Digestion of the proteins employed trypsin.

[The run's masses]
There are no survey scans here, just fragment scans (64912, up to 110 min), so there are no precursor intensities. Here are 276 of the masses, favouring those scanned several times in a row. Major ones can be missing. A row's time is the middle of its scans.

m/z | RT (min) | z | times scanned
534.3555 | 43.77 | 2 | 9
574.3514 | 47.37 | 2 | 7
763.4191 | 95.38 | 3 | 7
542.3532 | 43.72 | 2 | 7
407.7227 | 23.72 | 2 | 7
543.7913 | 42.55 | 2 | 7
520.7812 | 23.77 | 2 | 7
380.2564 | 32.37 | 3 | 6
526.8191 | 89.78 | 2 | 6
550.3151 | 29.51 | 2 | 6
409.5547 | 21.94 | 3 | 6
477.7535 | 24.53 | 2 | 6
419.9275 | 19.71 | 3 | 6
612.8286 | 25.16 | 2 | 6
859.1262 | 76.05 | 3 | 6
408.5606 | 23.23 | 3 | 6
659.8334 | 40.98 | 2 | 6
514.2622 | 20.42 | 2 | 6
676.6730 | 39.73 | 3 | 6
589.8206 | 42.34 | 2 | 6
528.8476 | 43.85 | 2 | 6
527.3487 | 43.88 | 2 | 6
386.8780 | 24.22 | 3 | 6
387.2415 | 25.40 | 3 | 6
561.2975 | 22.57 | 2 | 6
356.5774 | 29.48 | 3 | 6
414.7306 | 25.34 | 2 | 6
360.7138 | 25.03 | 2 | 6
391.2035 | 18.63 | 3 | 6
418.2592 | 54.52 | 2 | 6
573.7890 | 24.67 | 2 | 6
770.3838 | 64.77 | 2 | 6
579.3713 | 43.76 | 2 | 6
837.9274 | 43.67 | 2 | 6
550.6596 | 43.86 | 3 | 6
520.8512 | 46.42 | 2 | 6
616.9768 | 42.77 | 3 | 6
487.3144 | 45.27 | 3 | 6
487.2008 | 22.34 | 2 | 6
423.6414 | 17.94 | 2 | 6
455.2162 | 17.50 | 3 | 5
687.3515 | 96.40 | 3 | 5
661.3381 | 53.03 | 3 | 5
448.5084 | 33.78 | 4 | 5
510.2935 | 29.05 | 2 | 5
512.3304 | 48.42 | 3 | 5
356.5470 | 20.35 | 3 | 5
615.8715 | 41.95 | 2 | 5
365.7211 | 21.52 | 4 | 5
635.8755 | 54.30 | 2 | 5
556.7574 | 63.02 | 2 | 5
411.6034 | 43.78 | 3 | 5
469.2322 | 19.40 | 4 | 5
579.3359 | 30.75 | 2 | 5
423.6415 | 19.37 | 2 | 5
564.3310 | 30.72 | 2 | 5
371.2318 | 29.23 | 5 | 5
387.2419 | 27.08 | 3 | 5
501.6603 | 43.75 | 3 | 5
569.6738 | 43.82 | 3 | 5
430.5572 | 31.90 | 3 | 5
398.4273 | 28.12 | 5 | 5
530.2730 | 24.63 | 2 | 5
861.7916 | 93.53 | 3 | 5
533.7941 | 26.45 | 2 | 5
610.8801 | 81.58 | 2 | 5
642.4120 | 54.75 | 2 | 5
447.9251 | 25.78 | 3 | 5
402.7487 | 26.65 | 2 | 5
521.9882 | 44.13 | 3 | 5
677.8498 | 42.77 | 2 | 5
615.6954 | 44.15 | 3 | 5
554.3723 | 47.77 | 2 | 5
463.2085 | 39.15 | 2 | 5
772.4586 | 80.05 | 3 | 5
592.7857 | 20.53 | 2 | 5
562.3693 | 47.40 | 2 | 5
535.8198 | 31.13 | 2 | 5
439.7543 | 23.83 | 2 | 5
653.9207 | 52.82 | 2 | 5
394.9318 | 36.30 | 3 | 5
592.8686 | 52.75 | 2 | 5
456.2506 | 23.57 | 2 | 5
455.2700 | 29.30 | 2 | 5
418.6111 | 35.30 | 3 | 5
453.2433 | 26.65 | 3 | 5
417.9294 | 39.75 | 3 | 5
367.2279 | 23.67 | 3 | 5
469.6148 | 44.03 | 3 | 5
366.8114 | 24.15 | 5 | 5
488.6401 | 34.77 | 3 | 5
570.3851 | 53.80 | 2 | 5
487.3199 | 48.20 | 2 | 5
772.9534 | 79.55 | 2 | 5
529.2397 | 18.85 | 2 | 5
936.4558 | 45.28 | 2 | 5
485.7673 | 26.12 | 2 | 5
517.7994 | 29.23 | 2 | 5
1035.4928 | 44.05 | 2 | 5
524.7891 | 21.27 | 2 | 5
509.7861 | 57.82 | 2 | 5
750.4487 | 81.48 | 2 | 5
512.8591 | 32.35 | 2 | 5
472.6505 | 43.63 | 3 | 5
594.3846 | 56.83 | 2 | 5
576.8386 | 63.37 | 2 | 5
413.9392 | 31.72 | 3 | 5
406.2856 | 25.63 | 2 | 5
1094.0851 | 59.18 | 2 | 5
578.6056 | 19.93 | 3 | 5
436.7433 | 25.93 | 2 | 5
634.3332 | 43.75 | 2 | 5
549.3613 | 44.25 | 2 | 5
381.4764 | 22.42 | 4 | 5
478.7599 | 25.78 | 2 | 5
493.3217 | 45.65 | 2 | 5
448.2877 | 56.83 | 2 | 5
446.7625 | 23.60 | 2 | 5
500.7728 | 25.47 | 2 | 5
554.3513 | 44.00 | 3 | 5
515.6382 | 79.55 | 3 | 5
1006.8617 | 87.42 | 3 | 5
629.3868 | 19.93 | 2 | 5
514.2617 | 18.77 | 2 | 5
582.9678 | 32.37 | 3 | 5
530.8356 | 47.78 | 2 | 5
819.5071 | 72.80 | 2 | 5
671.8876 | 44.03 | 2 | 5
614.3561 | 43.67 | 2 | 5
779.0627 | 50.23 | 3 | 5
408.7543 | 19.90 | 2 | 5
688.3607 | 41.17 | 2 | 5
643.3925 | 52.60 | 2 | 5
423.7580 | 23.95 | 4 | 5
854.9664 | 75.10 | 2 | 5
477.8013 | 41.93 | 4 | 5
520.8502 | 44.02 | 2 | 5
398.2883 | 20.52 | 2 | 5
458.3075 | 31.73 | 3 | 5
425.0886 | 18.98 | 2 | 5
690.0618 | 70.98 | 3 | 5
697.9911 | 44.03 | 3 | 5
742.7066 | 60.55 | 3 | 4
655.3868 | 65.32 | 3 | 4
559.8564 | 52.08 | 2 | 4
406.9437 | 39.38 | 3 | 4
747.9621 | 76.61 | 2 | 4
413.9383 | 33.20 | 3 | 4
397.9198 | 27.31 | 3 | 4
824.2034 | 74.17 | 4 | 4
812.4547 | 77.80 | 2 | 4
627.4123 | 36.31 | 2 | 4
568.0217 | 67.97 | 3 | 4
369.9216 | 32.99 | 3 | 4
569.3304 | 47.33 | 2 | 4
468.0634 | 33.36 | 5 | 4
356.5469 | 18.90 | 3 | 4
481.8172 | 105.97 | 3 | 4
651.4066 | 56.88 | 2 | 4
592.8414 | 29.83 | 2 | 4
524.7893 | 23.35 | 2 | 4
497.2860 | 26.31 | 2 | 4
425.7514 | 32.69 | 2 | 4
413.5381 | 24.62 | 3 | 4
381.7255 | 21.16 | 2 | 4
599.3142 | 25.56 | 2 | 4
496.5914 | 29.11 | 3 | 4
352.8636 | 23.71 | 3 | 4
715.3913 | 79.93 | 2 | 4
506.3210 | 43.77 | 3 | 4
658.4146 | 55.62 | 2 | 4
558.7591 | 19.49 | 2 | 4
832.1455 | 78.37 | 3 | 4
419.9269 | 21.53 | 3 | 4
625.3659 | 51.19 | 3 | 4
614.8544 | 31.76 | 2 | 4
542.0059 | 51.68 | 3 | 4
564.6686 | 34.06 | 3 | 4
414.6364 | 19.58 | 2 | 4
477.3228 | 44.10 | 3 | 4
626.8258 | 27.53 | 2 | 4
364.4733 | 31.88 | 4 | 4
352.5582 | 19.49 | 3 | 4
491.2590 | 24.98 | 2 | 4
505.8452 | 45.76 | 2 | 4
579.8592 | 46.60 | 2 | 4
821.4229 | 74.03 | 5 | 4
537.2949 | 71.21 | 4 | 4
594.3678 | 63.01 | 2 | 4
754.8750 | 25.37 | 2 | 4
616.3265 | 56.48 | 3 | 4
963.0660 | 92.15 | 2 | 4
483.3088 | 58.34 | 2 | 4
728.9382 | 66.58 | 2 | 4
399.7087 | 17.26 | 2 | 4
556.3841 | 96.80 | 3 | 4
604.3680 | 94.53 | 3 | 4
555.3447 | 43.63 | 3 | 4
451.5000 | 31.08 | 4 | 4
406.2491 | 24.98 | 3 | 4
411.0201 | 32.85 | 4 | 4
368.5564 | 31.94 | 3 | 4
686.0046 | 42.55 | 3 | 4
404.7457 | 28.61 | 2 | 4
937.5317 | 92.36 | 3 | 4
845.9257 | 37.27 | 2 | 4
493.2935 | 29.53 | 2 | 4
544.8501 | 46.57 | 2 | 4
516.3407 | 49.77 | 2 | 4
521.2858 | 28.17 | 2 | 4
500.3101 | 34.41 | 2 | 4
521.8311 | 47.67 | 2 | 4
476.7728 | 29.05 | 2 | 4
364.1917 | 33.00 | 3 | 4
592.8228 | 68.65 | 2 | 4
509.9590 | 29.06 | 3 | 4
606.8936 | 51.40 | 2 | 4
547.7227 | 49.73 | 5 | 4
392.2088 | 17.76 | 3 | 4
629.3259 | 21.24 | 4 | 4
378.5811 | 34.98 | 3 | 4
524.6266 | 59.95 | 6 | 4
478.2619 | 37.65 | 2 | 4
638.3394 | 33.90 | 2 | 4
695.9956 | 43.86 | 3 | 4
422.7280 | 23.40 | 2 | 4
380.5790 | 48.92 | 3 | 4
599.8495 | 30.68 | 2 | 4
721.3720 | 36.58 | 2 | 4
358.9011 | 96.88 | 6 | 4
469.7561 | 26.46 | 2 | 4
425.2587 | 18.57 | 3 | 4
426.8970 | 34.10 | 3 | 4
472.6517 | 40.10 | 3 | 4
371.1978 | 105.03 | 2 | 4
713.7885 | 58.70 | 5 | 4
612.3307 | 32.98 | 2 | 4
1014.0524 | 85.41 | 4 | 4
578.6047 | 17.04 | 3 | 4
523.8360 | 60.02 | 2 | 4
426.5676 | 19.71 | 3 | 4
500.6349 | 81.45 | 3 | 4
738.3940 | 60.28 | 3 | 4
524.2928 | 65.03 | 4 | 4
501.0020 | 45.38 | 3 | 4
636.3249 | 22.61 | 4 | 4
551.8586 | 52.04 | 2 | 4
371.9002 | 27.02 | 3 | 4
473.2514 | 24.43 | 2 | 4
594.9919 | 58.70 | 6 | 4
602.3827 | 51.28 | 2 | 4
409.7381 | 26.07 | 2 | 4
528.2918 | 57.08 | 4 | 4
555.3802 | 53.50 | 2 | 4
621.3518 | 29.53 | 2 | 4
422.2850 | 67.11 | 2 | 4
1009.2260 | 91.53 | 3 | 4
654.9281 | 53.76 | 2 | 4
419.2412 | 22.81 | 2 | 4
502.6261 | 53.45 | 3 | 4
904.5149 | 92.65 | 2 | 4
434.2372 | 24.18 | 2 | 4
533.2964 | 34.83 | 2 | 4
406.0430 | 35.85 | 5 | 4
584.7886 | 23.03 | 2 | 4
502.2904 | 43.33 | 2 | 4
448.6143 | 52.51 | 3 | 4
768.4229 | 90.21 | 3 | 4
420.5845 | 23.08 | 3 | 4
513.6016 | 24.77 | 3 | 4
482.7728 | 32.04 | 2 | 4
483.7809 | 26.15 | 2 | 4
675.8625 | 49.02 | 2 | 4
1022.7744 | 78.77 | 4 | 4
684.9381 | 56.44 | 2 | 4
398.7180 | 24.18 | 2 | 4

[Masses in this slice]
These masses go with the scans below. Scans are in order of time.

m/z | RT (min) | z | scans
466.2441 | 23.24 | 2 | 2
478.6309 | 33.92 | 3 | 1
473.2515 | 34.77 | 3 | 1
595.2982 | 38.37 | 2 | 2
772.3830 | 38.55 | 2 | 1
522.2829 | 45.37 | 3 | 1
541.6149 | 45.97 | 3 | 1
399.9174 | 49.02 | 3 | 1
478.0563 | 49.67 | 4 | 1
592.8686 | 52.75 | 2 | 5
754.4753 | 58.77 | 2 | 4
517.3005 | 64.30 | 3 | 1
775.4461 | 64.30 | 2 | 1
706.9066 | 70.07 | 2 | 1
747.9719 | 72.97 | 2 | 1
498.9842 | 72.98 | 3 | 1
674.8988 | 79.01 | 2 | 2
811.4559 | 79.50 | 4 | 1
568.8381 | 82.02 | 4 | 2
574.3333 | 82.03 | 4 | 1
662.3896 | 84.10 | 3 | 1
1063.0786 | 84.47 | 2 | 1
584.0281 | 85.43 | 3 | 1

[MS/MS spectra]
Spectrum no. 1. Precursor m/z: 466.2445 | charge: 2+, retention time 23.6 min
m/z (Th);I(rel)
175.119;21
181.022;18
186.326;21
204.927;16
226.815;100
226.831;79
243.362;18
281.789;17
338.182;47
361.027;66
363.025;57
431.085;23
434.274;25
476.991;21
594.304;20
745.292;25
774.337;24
Interpretation: unknown

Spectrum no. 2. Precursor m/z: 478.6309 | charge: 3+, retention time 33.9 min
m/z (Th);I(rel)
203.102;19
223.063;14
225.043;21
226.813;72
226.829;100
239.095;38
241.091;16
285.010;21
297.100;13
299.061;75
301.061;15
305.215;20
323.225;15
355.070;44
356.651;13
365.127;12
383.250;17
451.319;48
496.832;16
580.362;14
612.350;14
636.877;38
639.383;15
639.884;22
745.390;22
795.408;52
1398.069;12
Interpretation: no peptide assigned

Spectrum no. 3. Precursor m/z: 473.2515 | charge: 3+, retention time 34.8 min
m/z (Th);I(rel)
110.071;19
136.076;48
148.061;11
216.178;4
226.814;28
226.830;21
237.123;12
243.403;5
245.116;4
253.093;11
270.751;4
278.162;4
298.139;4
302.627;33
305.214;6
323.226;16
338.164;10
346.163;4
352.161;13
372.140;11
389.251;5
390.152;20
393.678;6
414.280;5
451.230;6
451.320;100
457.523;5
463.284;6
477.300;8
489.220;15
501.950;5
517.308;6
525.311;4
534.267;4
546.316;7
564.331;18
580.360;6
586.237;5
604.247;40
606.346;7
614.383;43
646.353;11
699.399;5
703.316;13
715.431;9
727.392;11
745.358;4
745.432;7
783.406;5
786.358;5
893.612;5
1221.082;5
Interpretation: DHHVDVTYK(tmtpro)
Confidence: 99%
Explained peaks:
110.071 → H immonium
136.076 → Y immonium
245.116 → b4²⁺
253.093 → b2
302.627 → b5²⁺
305.214 → tag ion
352.161 → b6²⁺
372.140 → b3-H2O
390.152 → b3
393.678 → b7-H2O²⁺
451.230 → internal-HVDV
451.320 → y1
489.220 → b4
586.237 → b5-H2O
604.247 → b5
614.383 → y2
703.316 → b6
715.431 → y3
786.358 → b7-H2O

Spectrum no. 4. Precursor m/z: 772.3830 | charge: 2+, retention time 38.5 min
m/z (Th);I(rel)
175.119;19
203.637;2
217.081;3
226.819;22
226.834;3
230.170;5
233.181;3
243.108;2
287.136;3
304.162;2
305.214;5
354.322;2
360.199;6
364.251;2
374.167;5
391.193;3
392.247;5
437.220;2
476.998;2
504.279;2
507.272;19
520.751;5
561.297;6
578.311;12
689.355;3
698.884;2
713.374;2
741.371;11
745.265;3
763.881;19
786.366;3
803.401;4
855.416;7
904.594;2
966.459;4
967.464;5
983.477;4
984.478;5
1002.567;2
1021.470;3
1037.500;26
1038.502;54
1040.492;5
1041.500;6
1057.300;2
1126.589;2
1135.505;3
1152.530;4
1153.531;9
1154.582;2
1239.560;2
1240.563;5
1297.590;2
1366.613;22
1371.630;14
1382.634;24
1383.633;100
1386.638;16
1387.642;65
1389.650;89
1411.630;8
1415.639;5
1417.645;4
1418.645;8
Interpretation: (tmtpro)-SDAYNQGLSER
Confidence: 99%
Explained peaks:
175.119 → y1
287.136 → y2-NH3
304.162 → y2
305.214 → tag ion
364.251 → a1
374.167 → y3-NH3
391.193 → y3
392.247 → b1
504.279 → y4
507.272 → b2
561.297 → y5
578.311 → b3
689.355 → y6
713.374 → a4
741.371 → b4
763.881 → p-NH3²⁺
786.366 → y7-NH3
803.401 → y7
855.416 → b5
966.459 → y8
983.477 → b6
984.478 → b6 iso1
1037.500 → y9
1040.492 → b7
1041.500 → b7 iso1
1135.505 → y10-NH3
1152.530 → y10

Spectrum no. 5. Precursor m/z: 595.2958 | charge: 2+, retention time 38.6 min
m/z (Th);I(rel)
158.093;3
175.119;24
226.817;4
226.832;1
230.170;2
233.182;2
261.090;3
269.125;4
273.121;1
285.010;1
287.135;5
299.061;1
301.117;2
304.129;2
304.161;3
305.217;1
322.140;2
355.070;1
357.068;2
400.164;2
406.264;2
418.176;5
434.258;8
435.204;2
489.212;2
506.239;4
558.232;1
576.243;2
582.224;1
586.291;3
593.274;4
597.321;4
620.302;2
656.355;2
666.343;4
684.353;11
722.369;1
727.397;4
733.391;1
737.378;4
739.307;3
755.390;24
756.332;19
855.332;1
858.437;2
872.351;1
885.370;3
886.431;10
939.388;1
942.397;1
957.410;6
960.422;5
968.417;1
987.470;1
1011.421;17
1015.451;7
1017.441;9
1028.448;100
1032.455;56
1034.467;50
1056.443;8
Interpretation: (tmtpro)-EYSAMER
Confidence: 99%
Explained peaks:
158.093 → y1-NH3
175.119 → y1
287.135 → y2-NH3
304.129 → internal-YSA-H2O
304.161 → y2
305.217 → tag ion
322.140 → internal-YSA
406.264 → a1
418.176 → y3-NH3
434.258 → b1
435.204 → y3
489.212 → y4-NH3
506.239 → y4
576.243 → y5-NH3
586.291 → p-H2O²⁺
593.274 → y5
597.321 → b2
656.355 → a3
666.343 → b3-H2O
684.353 → b3
727.397 → a4
737.378 → b4-H2O
739.307 → y6-NH3
755.390 → b4
756.332 → y6
858.437 → a5
886.431 → b5

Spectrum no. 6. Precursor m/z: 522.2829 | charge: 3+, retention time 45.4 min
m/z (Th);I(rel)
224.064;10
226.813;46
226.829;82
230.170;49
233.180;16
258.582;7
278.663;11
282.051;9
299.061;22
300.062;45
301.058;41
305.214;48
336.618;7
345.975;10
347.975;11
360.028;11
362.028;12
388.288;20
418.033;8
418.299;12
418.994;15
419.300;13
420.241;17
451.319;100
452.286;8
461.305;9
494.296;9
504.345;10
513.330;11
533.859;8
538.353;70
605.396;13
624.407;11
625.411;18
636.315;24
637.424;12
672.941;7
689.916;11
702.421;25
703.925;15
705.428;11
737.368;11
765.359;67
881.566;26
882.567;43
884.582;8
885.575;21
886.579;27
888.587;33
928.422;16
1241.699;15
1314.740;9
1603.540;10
Interpretation: (tmtpro)-DSQ(deam)EYVSK(tmtpro)
Confidence: 98%
Explained peaks:
305.214 → tag ion
420.241 → b1
451.319 → y1
538.353 → y2
636.315 → b3
637.424 → y3
737.368 → a4
765.359 → b4
928.422 → b5

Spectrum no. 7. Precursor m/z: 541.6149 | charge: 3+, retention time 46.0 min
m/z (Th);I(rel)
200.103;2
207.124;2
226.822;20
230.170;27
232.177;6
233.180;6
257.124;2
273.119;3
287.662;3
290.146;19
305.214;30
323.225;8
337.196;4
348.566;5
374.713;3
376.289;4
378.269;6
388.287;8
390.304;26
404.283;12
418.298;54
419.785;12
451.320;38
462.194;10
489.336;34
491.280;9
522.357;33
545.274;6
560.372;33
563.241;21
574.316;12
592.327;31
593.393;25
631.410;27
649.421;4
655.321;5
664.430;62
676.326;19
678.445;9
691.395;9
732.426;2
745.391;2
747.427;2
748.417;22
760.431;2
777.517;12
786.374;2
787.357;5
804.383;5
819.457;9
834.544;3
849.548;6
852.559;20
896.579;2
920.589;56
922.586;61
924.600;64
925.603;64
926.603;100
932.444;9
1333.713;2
Interpretation: (tmtpro)-GETVGAQLTGDDR
Confidence: 99%
Explained peaks:
273.119 → y2-NH3
290.146 → y2
305.214 → tag ion
462.194 → y4
491.280 → b2
563.241 → y5
574.316 → b3-H2O
592.327 → b3
676.326 → y6
691.395 → b4
748.417 → b5
786.374 → y7-H2O
787.357 → y7-NH3
804.383 → y7
819.457 → b6
932.444 → y9

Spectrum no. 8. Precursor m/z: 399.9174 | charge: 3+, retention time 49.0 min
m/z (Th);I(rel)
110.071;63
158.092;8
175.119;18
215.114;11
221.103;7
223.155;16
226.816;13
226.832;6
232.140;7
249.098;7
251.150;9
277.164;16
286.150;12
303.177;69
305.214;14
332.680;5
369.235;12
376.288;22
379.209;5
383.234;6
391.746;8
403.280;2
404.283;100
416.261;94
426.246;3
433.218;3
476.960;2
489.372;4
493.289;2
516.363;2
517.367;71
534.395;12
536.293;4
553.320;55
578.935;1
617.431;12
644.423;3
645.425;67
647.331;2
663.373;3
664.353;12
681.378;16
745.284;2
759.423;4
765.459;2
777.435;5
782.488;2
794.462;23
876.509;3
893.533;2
Interpretation: (tmtpro)-VLQHIAGR
Confidence: 99%
Explained peaks:
110.071 → H immonium
158.092 → y1-NH3
175.119 → y1
215.114 → y2-NH3
223.155 → internal-HI-CO
232.140 → y2
251.150 → internal-HI
277.164 → y5²⁺
286.150 → y3-NH3
303.177 → y3
305.214 → tag ion
332.680 → y6-NH3²⁺
376.288 → a1
379.209 → internal-LQH
383.234 → b4-NH3²⁺
391.746 → b4²⁺
404.283 → b1
416.261 → y4
489.372 → a2
517.367 → b2
536.293 → y5-NH3
553.320 → y5
617.431 → a3
645.425 → b3
664.353 → y6-NH3
681.378 → y6
765.459 → b4-NH3
777.435 → y7-NH3
782.488 → b4
794.462 → y7

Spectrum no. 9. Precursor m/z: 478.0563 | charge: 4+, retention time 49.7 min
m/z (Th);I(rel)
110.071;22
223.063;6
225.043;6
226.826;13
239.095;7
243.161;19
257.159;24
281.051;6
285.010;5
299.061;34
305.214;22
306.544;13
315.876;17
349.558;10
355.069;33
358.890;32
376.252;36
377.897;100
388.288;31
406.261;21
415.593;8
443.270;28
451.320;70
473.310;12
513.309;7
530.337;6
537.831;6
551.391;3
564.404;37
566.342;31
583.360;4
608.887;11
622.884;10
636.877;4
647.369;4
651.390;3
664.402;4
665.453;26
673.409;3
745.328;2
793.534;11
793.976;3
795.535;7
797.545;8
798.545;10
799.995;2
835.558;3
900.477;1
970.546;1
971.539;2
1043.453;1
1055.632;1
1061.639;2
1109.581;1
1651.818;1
Interpretation: (tmtpro)-AHK(tmtpro)EGLTLK(tmtpro)
Confidence: 99%
Explained peaks:
110.071 → H immonium
257.159 → b2²⁺
305.214 → tag ion
315.876 → b3³⁺
358.890 → b4³⁺
376.252 → b1
377.897 → b5³⁺
415.593 → b6³⁺
451.320 → y1
473.310 → b3²⁺
513.309 → b2
537.831 → b4²⁺
564.404 → y2
566.342 → b5²⁺
622.884 → b6²⁺
664.402 → b7-H2O²⁺
665.453 → y3
673.409 → b7²⁺
835.558 → y5

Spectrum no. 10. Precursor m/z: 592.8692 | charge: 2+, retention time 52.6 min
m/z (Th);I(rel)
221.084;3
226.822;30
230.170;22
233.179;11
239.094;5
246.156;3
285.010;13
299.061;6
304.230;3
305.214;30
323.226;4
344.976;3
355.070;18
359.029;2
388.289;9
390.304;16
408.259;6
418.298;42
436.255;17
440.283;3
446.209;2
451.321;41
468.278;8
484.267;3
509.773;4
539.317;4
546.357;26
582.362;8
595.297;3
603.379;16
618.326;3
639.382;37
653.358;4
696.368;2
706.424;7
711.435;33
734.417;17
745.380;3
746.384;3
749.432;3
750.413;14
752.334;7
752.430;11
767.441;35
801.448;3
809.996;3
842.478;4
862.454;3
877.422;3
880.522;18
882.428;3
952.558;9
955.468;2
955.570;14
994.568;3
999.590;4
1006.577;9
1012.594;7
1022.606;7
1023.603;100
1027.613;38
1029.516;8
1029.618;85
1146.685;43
Interpretation: unknown

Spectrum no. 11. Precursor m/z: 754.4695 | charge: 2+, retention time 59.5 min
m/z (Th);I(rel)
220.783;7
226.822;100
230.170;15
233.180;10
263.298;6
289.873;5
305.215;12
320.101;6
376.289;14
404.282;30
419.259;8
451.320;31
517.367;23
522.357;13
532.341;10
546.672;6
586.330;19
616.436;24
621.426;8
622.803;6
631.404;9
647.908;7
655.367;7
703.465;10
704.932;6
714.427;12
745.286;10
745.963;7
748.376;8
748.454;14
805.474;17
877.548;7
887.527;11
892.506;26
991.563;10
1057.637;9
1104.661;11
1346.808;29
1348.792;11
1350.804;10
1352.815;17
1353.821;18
Interpretation: (tmtpro)-VLVSGPAEK(tmtpro)
Confidence: 98%
Explained peaks:
305.215 → tag ion
376.289 → a1
404.282 → b1
451.320 → y1
517.367 → b2
616.436 → b3
703.465 → b4
745.963 → p-NH3²⁺
748.454 → y4
805.474 → y5
892.506 → y6
1104.661 → y8
Looks chimeric with: (tmtpro)-NLVQQVAK(tmtpro), charge 2, m/z 754.47; its peaks: y2 522.357, b2 532.341, y3 621.426, y5 877.548, b5 887.527, b7 1057.637

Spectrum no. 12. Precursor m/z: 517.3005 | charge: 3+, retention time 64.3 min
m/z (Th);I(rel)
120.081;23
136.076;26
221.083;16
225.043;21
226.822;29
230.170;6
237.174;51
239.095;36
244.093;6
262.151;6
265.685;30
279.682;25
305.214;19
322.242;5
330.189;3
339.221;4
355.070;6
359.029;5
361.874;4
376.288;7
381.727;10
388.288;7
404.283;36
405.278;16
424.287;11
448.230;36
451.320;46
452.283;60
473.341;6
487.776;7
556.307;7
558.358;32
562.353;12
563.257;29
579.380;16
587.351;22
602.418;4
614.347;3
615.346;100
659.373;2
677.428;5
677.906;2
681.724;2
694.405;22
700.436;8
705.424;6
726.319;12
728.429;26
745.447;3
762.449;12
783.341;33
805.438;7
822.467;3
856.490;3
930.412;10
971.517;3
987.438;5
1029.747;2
Interpretation: (tmtpro)-FYLQDQK(tmtpro)
Confidence: 99%
Explained peaks:
120.081 → F immonium
136.076 → Y immonium
244.093 → internal-QD
305.214 → tag ion
424.287 → a1
451.320 → y1
452.283 → b1
562.353 → y2-NH3
579.380 → y2
587.351 → a2
615.346 → b2
694.405 → y3
700.436 → a3
728.429 → b3
805.438 → y4-NH3
822.467 → y4
856.490 → b4
971.517 → b5

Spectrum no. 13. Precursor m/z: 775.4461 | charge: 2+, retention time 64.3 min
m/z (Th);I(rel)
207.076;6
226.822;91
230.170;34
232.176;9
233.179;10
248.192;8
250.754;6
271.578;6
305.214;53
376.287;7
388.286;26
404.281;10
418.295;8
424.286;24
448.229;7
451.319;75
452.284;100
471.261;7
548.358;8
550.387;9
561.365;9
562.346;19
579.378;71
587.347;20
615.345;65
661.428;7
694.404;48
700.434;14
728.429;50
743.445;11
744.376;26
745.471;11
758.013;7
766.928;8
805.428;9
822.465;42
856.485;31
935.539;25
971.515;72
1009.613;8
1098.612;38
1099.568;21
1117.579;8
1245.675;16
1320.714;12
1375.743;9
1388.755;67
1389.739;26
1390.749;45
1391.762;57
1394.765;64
Same neutral mass as scan 12, in a different charge state and at about the same time. Recurring here: that scan's b2, b3, b4, b5, y1, y2, y3 and y4.
Interpretation: (tmtpro)-FYLQDQK(tmtpro)
Confidence: 99%
Explained peaks:
305.214 → tag ion
424.286 → a1
451.319 → y1
452.284 → b1
561.365 → y2-H2O
562.346 → y2-NH3
579.378 → y2
587.347 → a2
615.345 → b2
694.404 → y3
700.434 → a3
728.429 → b3
766.928 → p-NH3²⁺
805.428 → y4-NH3
822.465 → y4
856.485 → b4
935.539 → y5
971.515 → b5
1098.612 → y6
1099.568 → b6

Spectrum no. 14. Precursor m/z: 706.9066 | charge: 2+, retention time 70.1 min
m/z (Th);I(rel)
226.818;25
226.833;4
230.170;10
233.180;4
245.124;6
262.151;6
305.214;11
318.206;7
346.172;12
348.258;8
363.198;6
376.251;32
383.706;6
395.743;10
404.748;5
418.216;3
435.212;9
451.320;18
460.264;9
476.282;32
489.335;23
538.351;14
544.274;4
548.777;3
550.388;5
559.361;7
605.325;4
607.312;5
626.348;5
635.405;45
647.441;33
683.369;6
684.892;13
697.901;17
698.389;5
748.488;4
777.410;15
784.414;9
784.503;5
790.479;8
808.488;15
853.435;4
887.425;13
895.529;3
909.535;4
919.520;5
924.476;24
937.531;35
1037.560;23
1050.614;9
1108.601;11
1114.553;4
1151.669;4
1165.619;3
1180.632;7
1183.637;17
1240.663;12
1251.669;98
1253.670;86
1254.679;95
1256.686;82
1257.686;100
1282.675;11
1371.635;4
Interpretation: (tmtpro)-ALFATEITSR
Confidence: 99%
Explained peaks:
245.124 → y2-NH3
262.151 → y2
305.214 → tag ion
346.172 → y3-NH3
348.258 → a1
363.198 → y3
376.251 → b1
476.282 → y4
489.335 → b2
605.325 → y5
697.901 → p-H2O²⁺
698.389 → p-NH3²⁺
777.410 → y7
790.479 → b5-H2O
808.488 → b5
909.535 → a6
919.520 → b6-H2O
924.476 → y8
937.531 → b6
1037.560 → y9
1050.614 → b7
1151.669 → b8

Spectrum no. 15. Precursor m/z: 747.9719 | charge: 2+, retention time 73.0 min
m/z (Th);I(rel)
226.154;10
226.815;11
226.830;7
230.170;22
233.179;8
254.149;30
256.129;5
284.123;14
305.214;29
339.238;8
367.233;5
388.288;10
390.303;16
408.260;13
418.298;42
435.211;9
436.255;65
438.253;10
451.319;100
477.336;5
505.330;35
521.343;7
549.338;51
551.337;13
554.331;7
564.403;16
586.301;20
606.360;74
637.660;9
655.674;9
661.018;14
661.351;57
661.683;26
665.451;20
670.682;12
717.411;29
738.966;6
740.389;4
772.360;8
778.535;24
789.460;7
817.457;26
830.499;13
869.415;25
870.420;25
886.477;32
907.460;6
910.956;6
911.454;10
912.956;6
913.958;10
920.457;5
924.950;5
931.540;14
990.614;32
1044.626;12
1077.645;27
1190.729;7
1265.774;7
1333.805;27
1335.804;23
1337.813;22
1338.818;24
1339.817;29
Interpretation: (tmtpro)-LSPDLTLK(tmtpro)
Confidence: 99%
Explained peaks:
305.214 → tag ion
390.303 → a1
418.298 → b1
451.319 → y1
477.336 → a2
505.330 → b2
564.403 → y2
665.451 → y3
717.411 → b4
738.966 → p-H2O²⁺
778.535 → y4
830.499 → b5
931.540 → b6
990.614 → y6
1044.626 → b7
1077.645 → y7

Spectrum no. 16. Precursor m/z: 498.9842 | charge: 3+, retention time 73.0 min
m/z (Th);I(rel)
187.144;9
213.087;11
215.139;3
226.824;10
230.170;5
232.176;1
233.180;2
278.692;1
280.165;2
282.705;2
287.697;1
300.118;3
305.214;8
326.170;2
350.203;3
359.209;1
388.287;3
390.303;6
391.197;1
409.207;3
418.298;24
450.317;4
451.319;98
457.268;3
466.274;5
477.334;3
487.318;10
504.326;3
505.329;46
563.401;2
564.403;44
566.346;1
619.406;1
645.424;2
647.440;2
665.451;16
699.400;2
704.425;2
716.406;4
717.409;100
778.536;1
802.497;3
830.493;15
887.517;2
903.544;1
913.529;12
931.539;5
The same neutral mass as scan 15, in a different charge state and at about the same time. Recurring here: scan 15's b2, b4, b5, b6, y1, y2, y3 and y4.
Interpretation: (tmtpro)-LSPDLTLK(tmtpro)
Confidence: 99%
Explained peaks:
187.144 → internal-LT-CO
213.087 → internal-PD
215.139 → internal-LT
282.705 → y2²⁺
300.118 → internal-SPD
305.214 → tag ion
326.170 → internal-PDL
390.303 → a1
418.298 → b1
451.319 → y1
477.334 → a2
487.318 → b2-H2O
505.329 → b2
564.403 → y2
647.440 → y3-H2O
665.451 → y3
699.400 → b4-H2O
717.409 → b4
778.536 → y4
802.497 → a5
830.493 → b5
903.544 → a6
913.529 → b6-H2O
931.539 → b6

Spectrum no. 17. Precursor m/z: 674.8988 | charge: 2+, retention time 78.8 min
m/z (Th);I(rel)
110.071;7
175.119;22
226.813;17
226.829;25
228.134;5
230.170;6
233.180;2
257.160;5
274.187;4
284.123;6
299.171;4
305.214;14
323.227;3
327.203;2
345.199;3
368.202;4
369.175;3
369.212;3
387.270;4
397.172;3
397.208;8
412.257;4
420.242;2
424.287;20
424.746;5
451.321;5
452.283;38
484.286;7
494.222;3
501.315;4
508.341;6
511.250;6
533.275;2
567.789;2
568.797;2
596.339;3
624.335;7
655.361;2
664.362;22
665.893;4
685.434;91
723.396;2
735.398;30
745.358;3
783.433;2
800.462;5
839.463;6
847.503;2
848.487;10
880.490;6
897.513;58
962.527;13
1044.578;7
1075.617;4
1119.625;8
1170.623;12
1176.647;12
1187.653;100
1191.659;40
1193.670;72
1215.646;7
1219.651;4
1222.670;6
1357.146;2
Interpretation: (tmtpro)-FPDAINLVR
Confidence: 99%
Explained peaks:
175.119 → y1
228.134 → internal-IN
257.160 → y2-NH3
274.187 → y2
284.123 → internal-PDA
299.171 → internal-AIN
305.214 → tag ion
327.203 → internal-NLV
387.270 → y3
397.208 → internal-PDAI
412.257 → internal-AINL
424.287 → a1
452.283 → b1
484.286 → y4-NH3
501.315 → y4
511.250 → internal-PDAIN
624.335 → internal-PDAINL
664.362 → b3
665.893 → p-H2O²⁺
685.434 → y6
735.398 → b4
783.433 → y7-NH3
800.462 → y7
848.487 → b5
880.490 → y8-NH3
897.513 → y8
962.527 → b6
1075.617 → b7

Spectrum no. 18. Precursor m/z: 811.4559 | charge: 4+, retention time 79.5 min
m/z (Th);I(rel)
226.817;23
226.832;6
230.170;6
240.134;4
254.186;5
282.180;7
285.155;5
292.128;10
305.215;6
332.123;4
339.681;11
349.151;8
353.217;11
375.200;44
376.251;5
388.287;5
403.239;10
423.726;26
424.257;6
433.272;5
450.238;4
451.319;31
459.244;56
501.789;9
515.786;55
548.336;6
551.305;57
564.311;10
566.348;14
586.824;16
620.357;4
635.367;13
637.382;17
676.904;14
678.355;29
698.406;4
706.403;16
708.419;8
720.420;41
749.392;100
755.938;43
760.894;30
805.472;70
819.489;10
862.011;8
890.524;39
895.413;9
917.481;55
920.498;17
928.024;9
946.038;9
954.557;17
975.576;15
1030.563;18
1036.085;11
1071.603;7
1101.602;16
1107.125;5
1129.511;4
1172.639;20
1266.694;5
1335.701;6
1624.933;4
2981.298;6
Interpretation: (tmtpro)-AGMNAPAIAAYQGVLASK(tmtpro)DPAADK(tmtpro)
Confidence: 99%
Explained peaks:
240.134 → internal-APA
282.180 → internal-PAI
285.155 → internal-QGV
292.128 → internal-YQ
305.215 → tag ion
349.151 → internal-YQG
353.217 → internal-APAI
376.251 → b1
403.239 → y5²⁺
424.257 → internal-PAIAA
433.272 → b2
451.319 → y1
548.336 → y2-H2O
564.311 → b3
566.348 → y2
620.357 → y3-NH3
635.367 → internal-SK(tmtpro)D
637.382 → y3
676.904 → y7²⁺
678.355 → b4
706.403 → internal-ASK(tmtpro)D
708.419 → y4
720.420 → y8²⁺
749.392 → b5
755.938 → y9²⁺
805.472 → y5
862.011 → y11²⁺
890.524 → y12²⁺
917.481 → b7
920.498 → y6
946.038 → y13-NH3²⁺
954.557 → y13²⁺
1030.563 → b8
1036.085 → y14²⁺
1071.603 → y15²⁺
1101.602 → b9
1107.125 → y16²⁺
1172.639 → b10
1335.701 → b11

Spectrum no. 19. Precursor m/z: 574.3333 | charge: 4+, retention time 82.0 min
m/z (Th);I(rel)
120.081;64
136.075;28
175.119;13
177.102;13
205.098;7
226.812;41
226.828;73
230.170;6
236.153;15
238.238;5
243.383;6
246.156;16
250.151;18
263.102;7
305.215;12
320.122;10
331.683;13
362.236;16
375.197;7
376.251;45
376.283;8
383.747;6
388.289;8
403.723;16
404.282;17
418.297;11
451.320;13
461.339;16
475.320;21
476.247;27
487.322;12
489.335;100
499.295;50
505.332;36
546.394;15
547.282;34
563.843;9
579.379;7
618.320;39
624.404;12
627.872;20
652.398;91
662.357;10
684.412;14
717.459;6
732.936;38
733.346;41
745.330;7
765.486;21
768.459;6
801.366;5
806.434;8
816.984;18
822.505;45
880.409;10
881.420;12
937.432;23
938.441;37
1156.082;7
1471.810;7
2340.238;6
Interpretation: (tmtpro)-GHYPAPLQALEVIQK(tmtpro) with a sodium ion in place of a proton (+21.982 Da) (unlocalised)
Confidence: 90%
Explained peaks:
136.075 → Y immonium
250.151 → b2²⁺
305.215 → tag ion
331.683 → b3²⁺
362.236 → b1
451.320 → y1
499.295 → b2
563.843 → y7²⁺
579.379 → y2
627.872 → y8²⁺
662.357 → b3
684.412 → y9²⁺
732.936 → y10²⁺
768.459 → y11²⁺
816.984 → y12²⁺

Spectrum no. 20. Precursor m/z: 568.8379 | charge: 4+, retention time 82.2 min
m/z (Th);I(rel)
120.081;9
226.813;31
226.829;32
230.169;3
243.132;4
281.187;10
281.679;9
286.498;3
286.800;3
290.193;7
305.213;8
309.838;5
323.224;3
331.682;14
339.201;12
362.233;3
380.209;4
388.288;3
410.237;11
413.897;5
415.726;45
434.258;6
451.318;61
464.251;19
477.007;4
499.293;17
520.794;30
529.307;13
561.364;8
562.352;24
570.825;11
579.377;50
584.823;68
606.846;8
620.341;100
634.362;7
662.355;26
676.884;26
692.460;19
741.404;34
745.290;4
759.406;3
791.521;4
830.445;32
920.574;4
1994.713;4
Compared with scan 19, the neutral mass is about 21.98 Da lighter. The peaks in common include that scan's b1, b2, b3, b3²⁺, y1 and y2.
Interpretation: (tmtpro)-GHYPAPLQALEVIQK(tmtpro)
Confidence: 99%
Explained peaks:
243.132 → internal-LE
281.679 → y2-NH3²⁺
290.193 → y2²⁺
305.213 → tag ion
331.682 → b3²⁺
339.201 → internal-PLQ
362.233 → b1
380.209 → b4²⁺
410.237 → internal-APLQ
415.726 → b5²⁺
451.318 → y1
464.251 → b6²⁺
499.293 → b2
520.794 → b7²⁺
561.364 → y2-H2O
562.352 → y2-NH3
579.377 → y2
584.823 → b8²⁺
620.341 → b9²⁺
634.362 → a3
662.355 → b3
676.884 → b10²⁺
692.460 → y3
741.404 → b11²⁺
759.406 → b4
791.521 → y4
830.445 → b5
920.574 → y5

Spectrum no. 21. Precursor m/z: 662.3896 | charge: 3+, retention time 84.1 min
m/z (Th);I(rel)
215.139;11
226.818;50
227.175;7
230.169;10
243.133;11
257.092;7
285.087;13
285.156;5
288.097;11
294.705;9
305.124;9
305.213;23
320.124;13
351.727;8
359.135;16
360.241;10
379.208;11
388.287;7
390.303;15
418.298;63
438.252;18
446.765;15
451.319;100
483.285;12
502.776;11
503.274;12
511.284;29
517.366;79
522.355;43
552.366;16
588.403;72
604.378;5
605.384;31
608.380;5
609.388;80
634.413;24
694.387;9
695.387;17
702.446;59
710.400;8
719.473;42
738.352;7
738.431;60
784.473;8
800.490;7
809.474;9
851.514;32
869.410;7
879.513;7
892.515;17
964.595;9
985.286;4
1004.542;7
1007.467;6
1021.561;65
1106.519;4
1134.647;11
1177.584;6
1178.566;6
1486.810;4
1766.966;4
Interpretation: (tmtpro)-IVANW(kyn)EIIESAK(tmtpro)
Confidence: 90%
Explained peaks:
215.139 → internal-EI-CO
227.175 → internal-II
243.133 → internal-EI
285.156 → internal-VAN
305.124 → internal-NW(kyn)
305.213 → tag ion
320.124 → internal-W(kyn)E
390.303 → a1
418.298 → b1
451.319 → y1
517.366 → b2
522.355 → y2
588.403 → b3
609.388 → y3
702.446 → b4
738.431 → y4
851.514 → y5
892.515 → b5
964.595 → y6
1004.542 → b6-NH3
1021.561 → b6
1134.647 → b7

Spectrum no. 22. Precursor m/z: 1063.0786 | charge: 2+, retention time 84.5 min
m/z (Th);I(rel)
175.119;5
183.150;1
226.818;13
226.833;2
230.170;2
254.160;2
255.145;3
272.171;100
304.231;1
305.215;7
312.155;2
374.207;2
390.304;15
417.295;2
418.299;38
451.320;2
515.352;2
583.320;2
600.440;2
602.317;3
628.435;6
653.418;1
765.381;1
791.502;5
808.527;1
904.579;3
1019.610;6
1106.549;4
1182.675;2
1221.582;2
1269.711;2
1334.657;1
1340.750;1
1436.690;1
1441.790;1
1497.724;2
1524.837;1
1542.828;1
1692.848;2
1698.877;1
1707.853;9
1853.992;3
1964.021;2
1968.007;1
Interpretation: (tmtpro)-LPIYLDYSATTPVDPR
Confidence: 99%
Explained peaks:
175.119 → y1
254.160 → y2-H2O
255.145 → y2-NH3
272.171 → y2
305.215 → tag ion
312.155 → internal-PVD
374.207 → internal-PIY
390.304 → a1
418.299 → b1
515.352 → b2
583.320 → y5
600.440 → a3
602.317 → internal-PIYLD
628.435 → b3
765.381 → internal-PIYLDY
791.502 → b4
904.579 → b5
1019.610 → b6
1106.549 → y10
1182.675 → b7
1221.582 → y11
1269.711 → b8
1334.657 → y12
1340.750 → b9
1441.790 → b10
1497.724 → y13
1524.837 → b11-H2O
1542.828 → b11
1707.853 → y15
1853.992 → b14

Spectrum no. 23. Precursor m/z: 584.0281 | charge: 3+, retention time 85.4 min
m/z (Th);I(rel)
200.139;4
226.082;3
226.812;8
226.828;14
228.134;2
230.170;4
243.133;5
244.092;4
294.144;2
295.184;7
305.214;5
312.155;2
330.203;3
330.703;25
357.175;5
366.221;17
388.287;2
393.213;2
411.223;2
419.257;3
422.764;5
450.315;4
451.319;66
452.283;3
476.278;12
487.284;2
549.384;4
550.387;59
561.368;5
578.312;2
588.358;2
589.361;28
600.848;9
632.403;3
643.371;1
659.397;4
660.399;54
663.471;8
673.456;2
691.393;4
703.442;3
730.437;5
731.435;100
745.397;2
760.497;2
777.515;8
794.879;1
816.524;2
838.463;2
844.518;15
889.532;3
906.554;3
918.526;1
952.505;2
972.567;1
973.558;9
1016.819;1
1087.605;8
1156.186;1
Interpretation: (tmtpro)-NGLAAIENLVK(tmtpro)
Confidence: 99%
Explained peaks:
200.139 → internal-NL-CO
226.082 → internal-EN-H2O
228.134 → internal-NL
243.133 → internal-IE
244.092 → internal-EN
305.214 → tag ion
357.175 → internal-IEN
419.257 → b1
451.319 → y1
476.278 → b2
550.387 → y2
561.368 → a3
589.361 → b3
632.403 → a4
643.371 → b4-NH3
660.399 → b4
663.471 → y3
703.442 → a5
731.435 → b5
777.515 → y4
816.524 → a6
844.518 → b6
889.532 → y5-NH3
906.554 → y5
973.558 → b7
1087.605 → b8

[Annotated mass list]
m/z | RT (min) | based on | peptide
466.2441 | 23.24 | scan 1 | unknown
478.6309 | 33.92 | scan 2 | unknown
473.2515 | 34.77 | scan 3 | DHHVDVTYK(tmtpro)
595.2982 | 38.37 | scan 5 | (tmtpro)-EYSAMER
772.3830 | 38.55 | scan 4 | (tmtpro)-SDAYNQGLSER
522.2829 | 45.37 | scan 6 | (tmtpro)-DSQ(deam)EYVSK(tmtpro)
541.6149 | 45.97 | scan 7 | (tmtpro)-GETVGAQLTGDDR
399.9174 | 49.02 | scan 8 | (tmtpro)-VLQHIAGR
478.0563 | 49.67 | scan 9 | (tmtpro)-AHK(tmtpro)EGLTLK(tmtpro)
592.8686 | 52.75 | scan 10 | unknown
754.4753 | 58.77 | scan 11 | (tmtpro)-VLVSGPAEK(tmtpro)
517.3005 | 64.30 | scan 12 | (tmtpro)-FYLQDQK(tmtpro)
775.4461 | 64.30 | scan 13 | (tmtpro)-FYLQDQK(tmtpro)
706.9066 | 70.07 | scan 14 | (tmtpro)-ALFATEITSR
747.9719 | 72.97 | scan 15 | (tmtpro)-LSPDLTLK(tmtpro)
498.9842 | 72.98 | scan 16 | (tmtpro)-LSPDLTLK(tmtpro)
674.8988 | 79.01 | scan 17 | (tmtpro)-FPDAINLVR
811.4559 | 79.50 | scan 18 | (tmtpro)-AGMNAPAIAAYQGVLASK(tmtpro)DPAADK(tmtpro)
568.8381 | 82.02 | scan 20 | (tmtpro)-GHYPAPLQALEVIQK(tmtpro)
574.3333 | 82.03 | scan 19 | (tmtpro)-GHYPAPLQALEVIQK(tmtpro) with a sodium ion in place of a proton (+21.982 Da); the site is not settled
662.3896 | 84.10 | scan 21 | (tmtpro)-IVANW(kyn)EIIESAK(tmtpro)
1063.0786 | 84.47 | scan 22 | (tmtpro)-LPIYLDYSATTPVDPR
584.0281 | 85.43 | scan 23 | (tmtpro)-NGLAAIENLVK(tmtpro)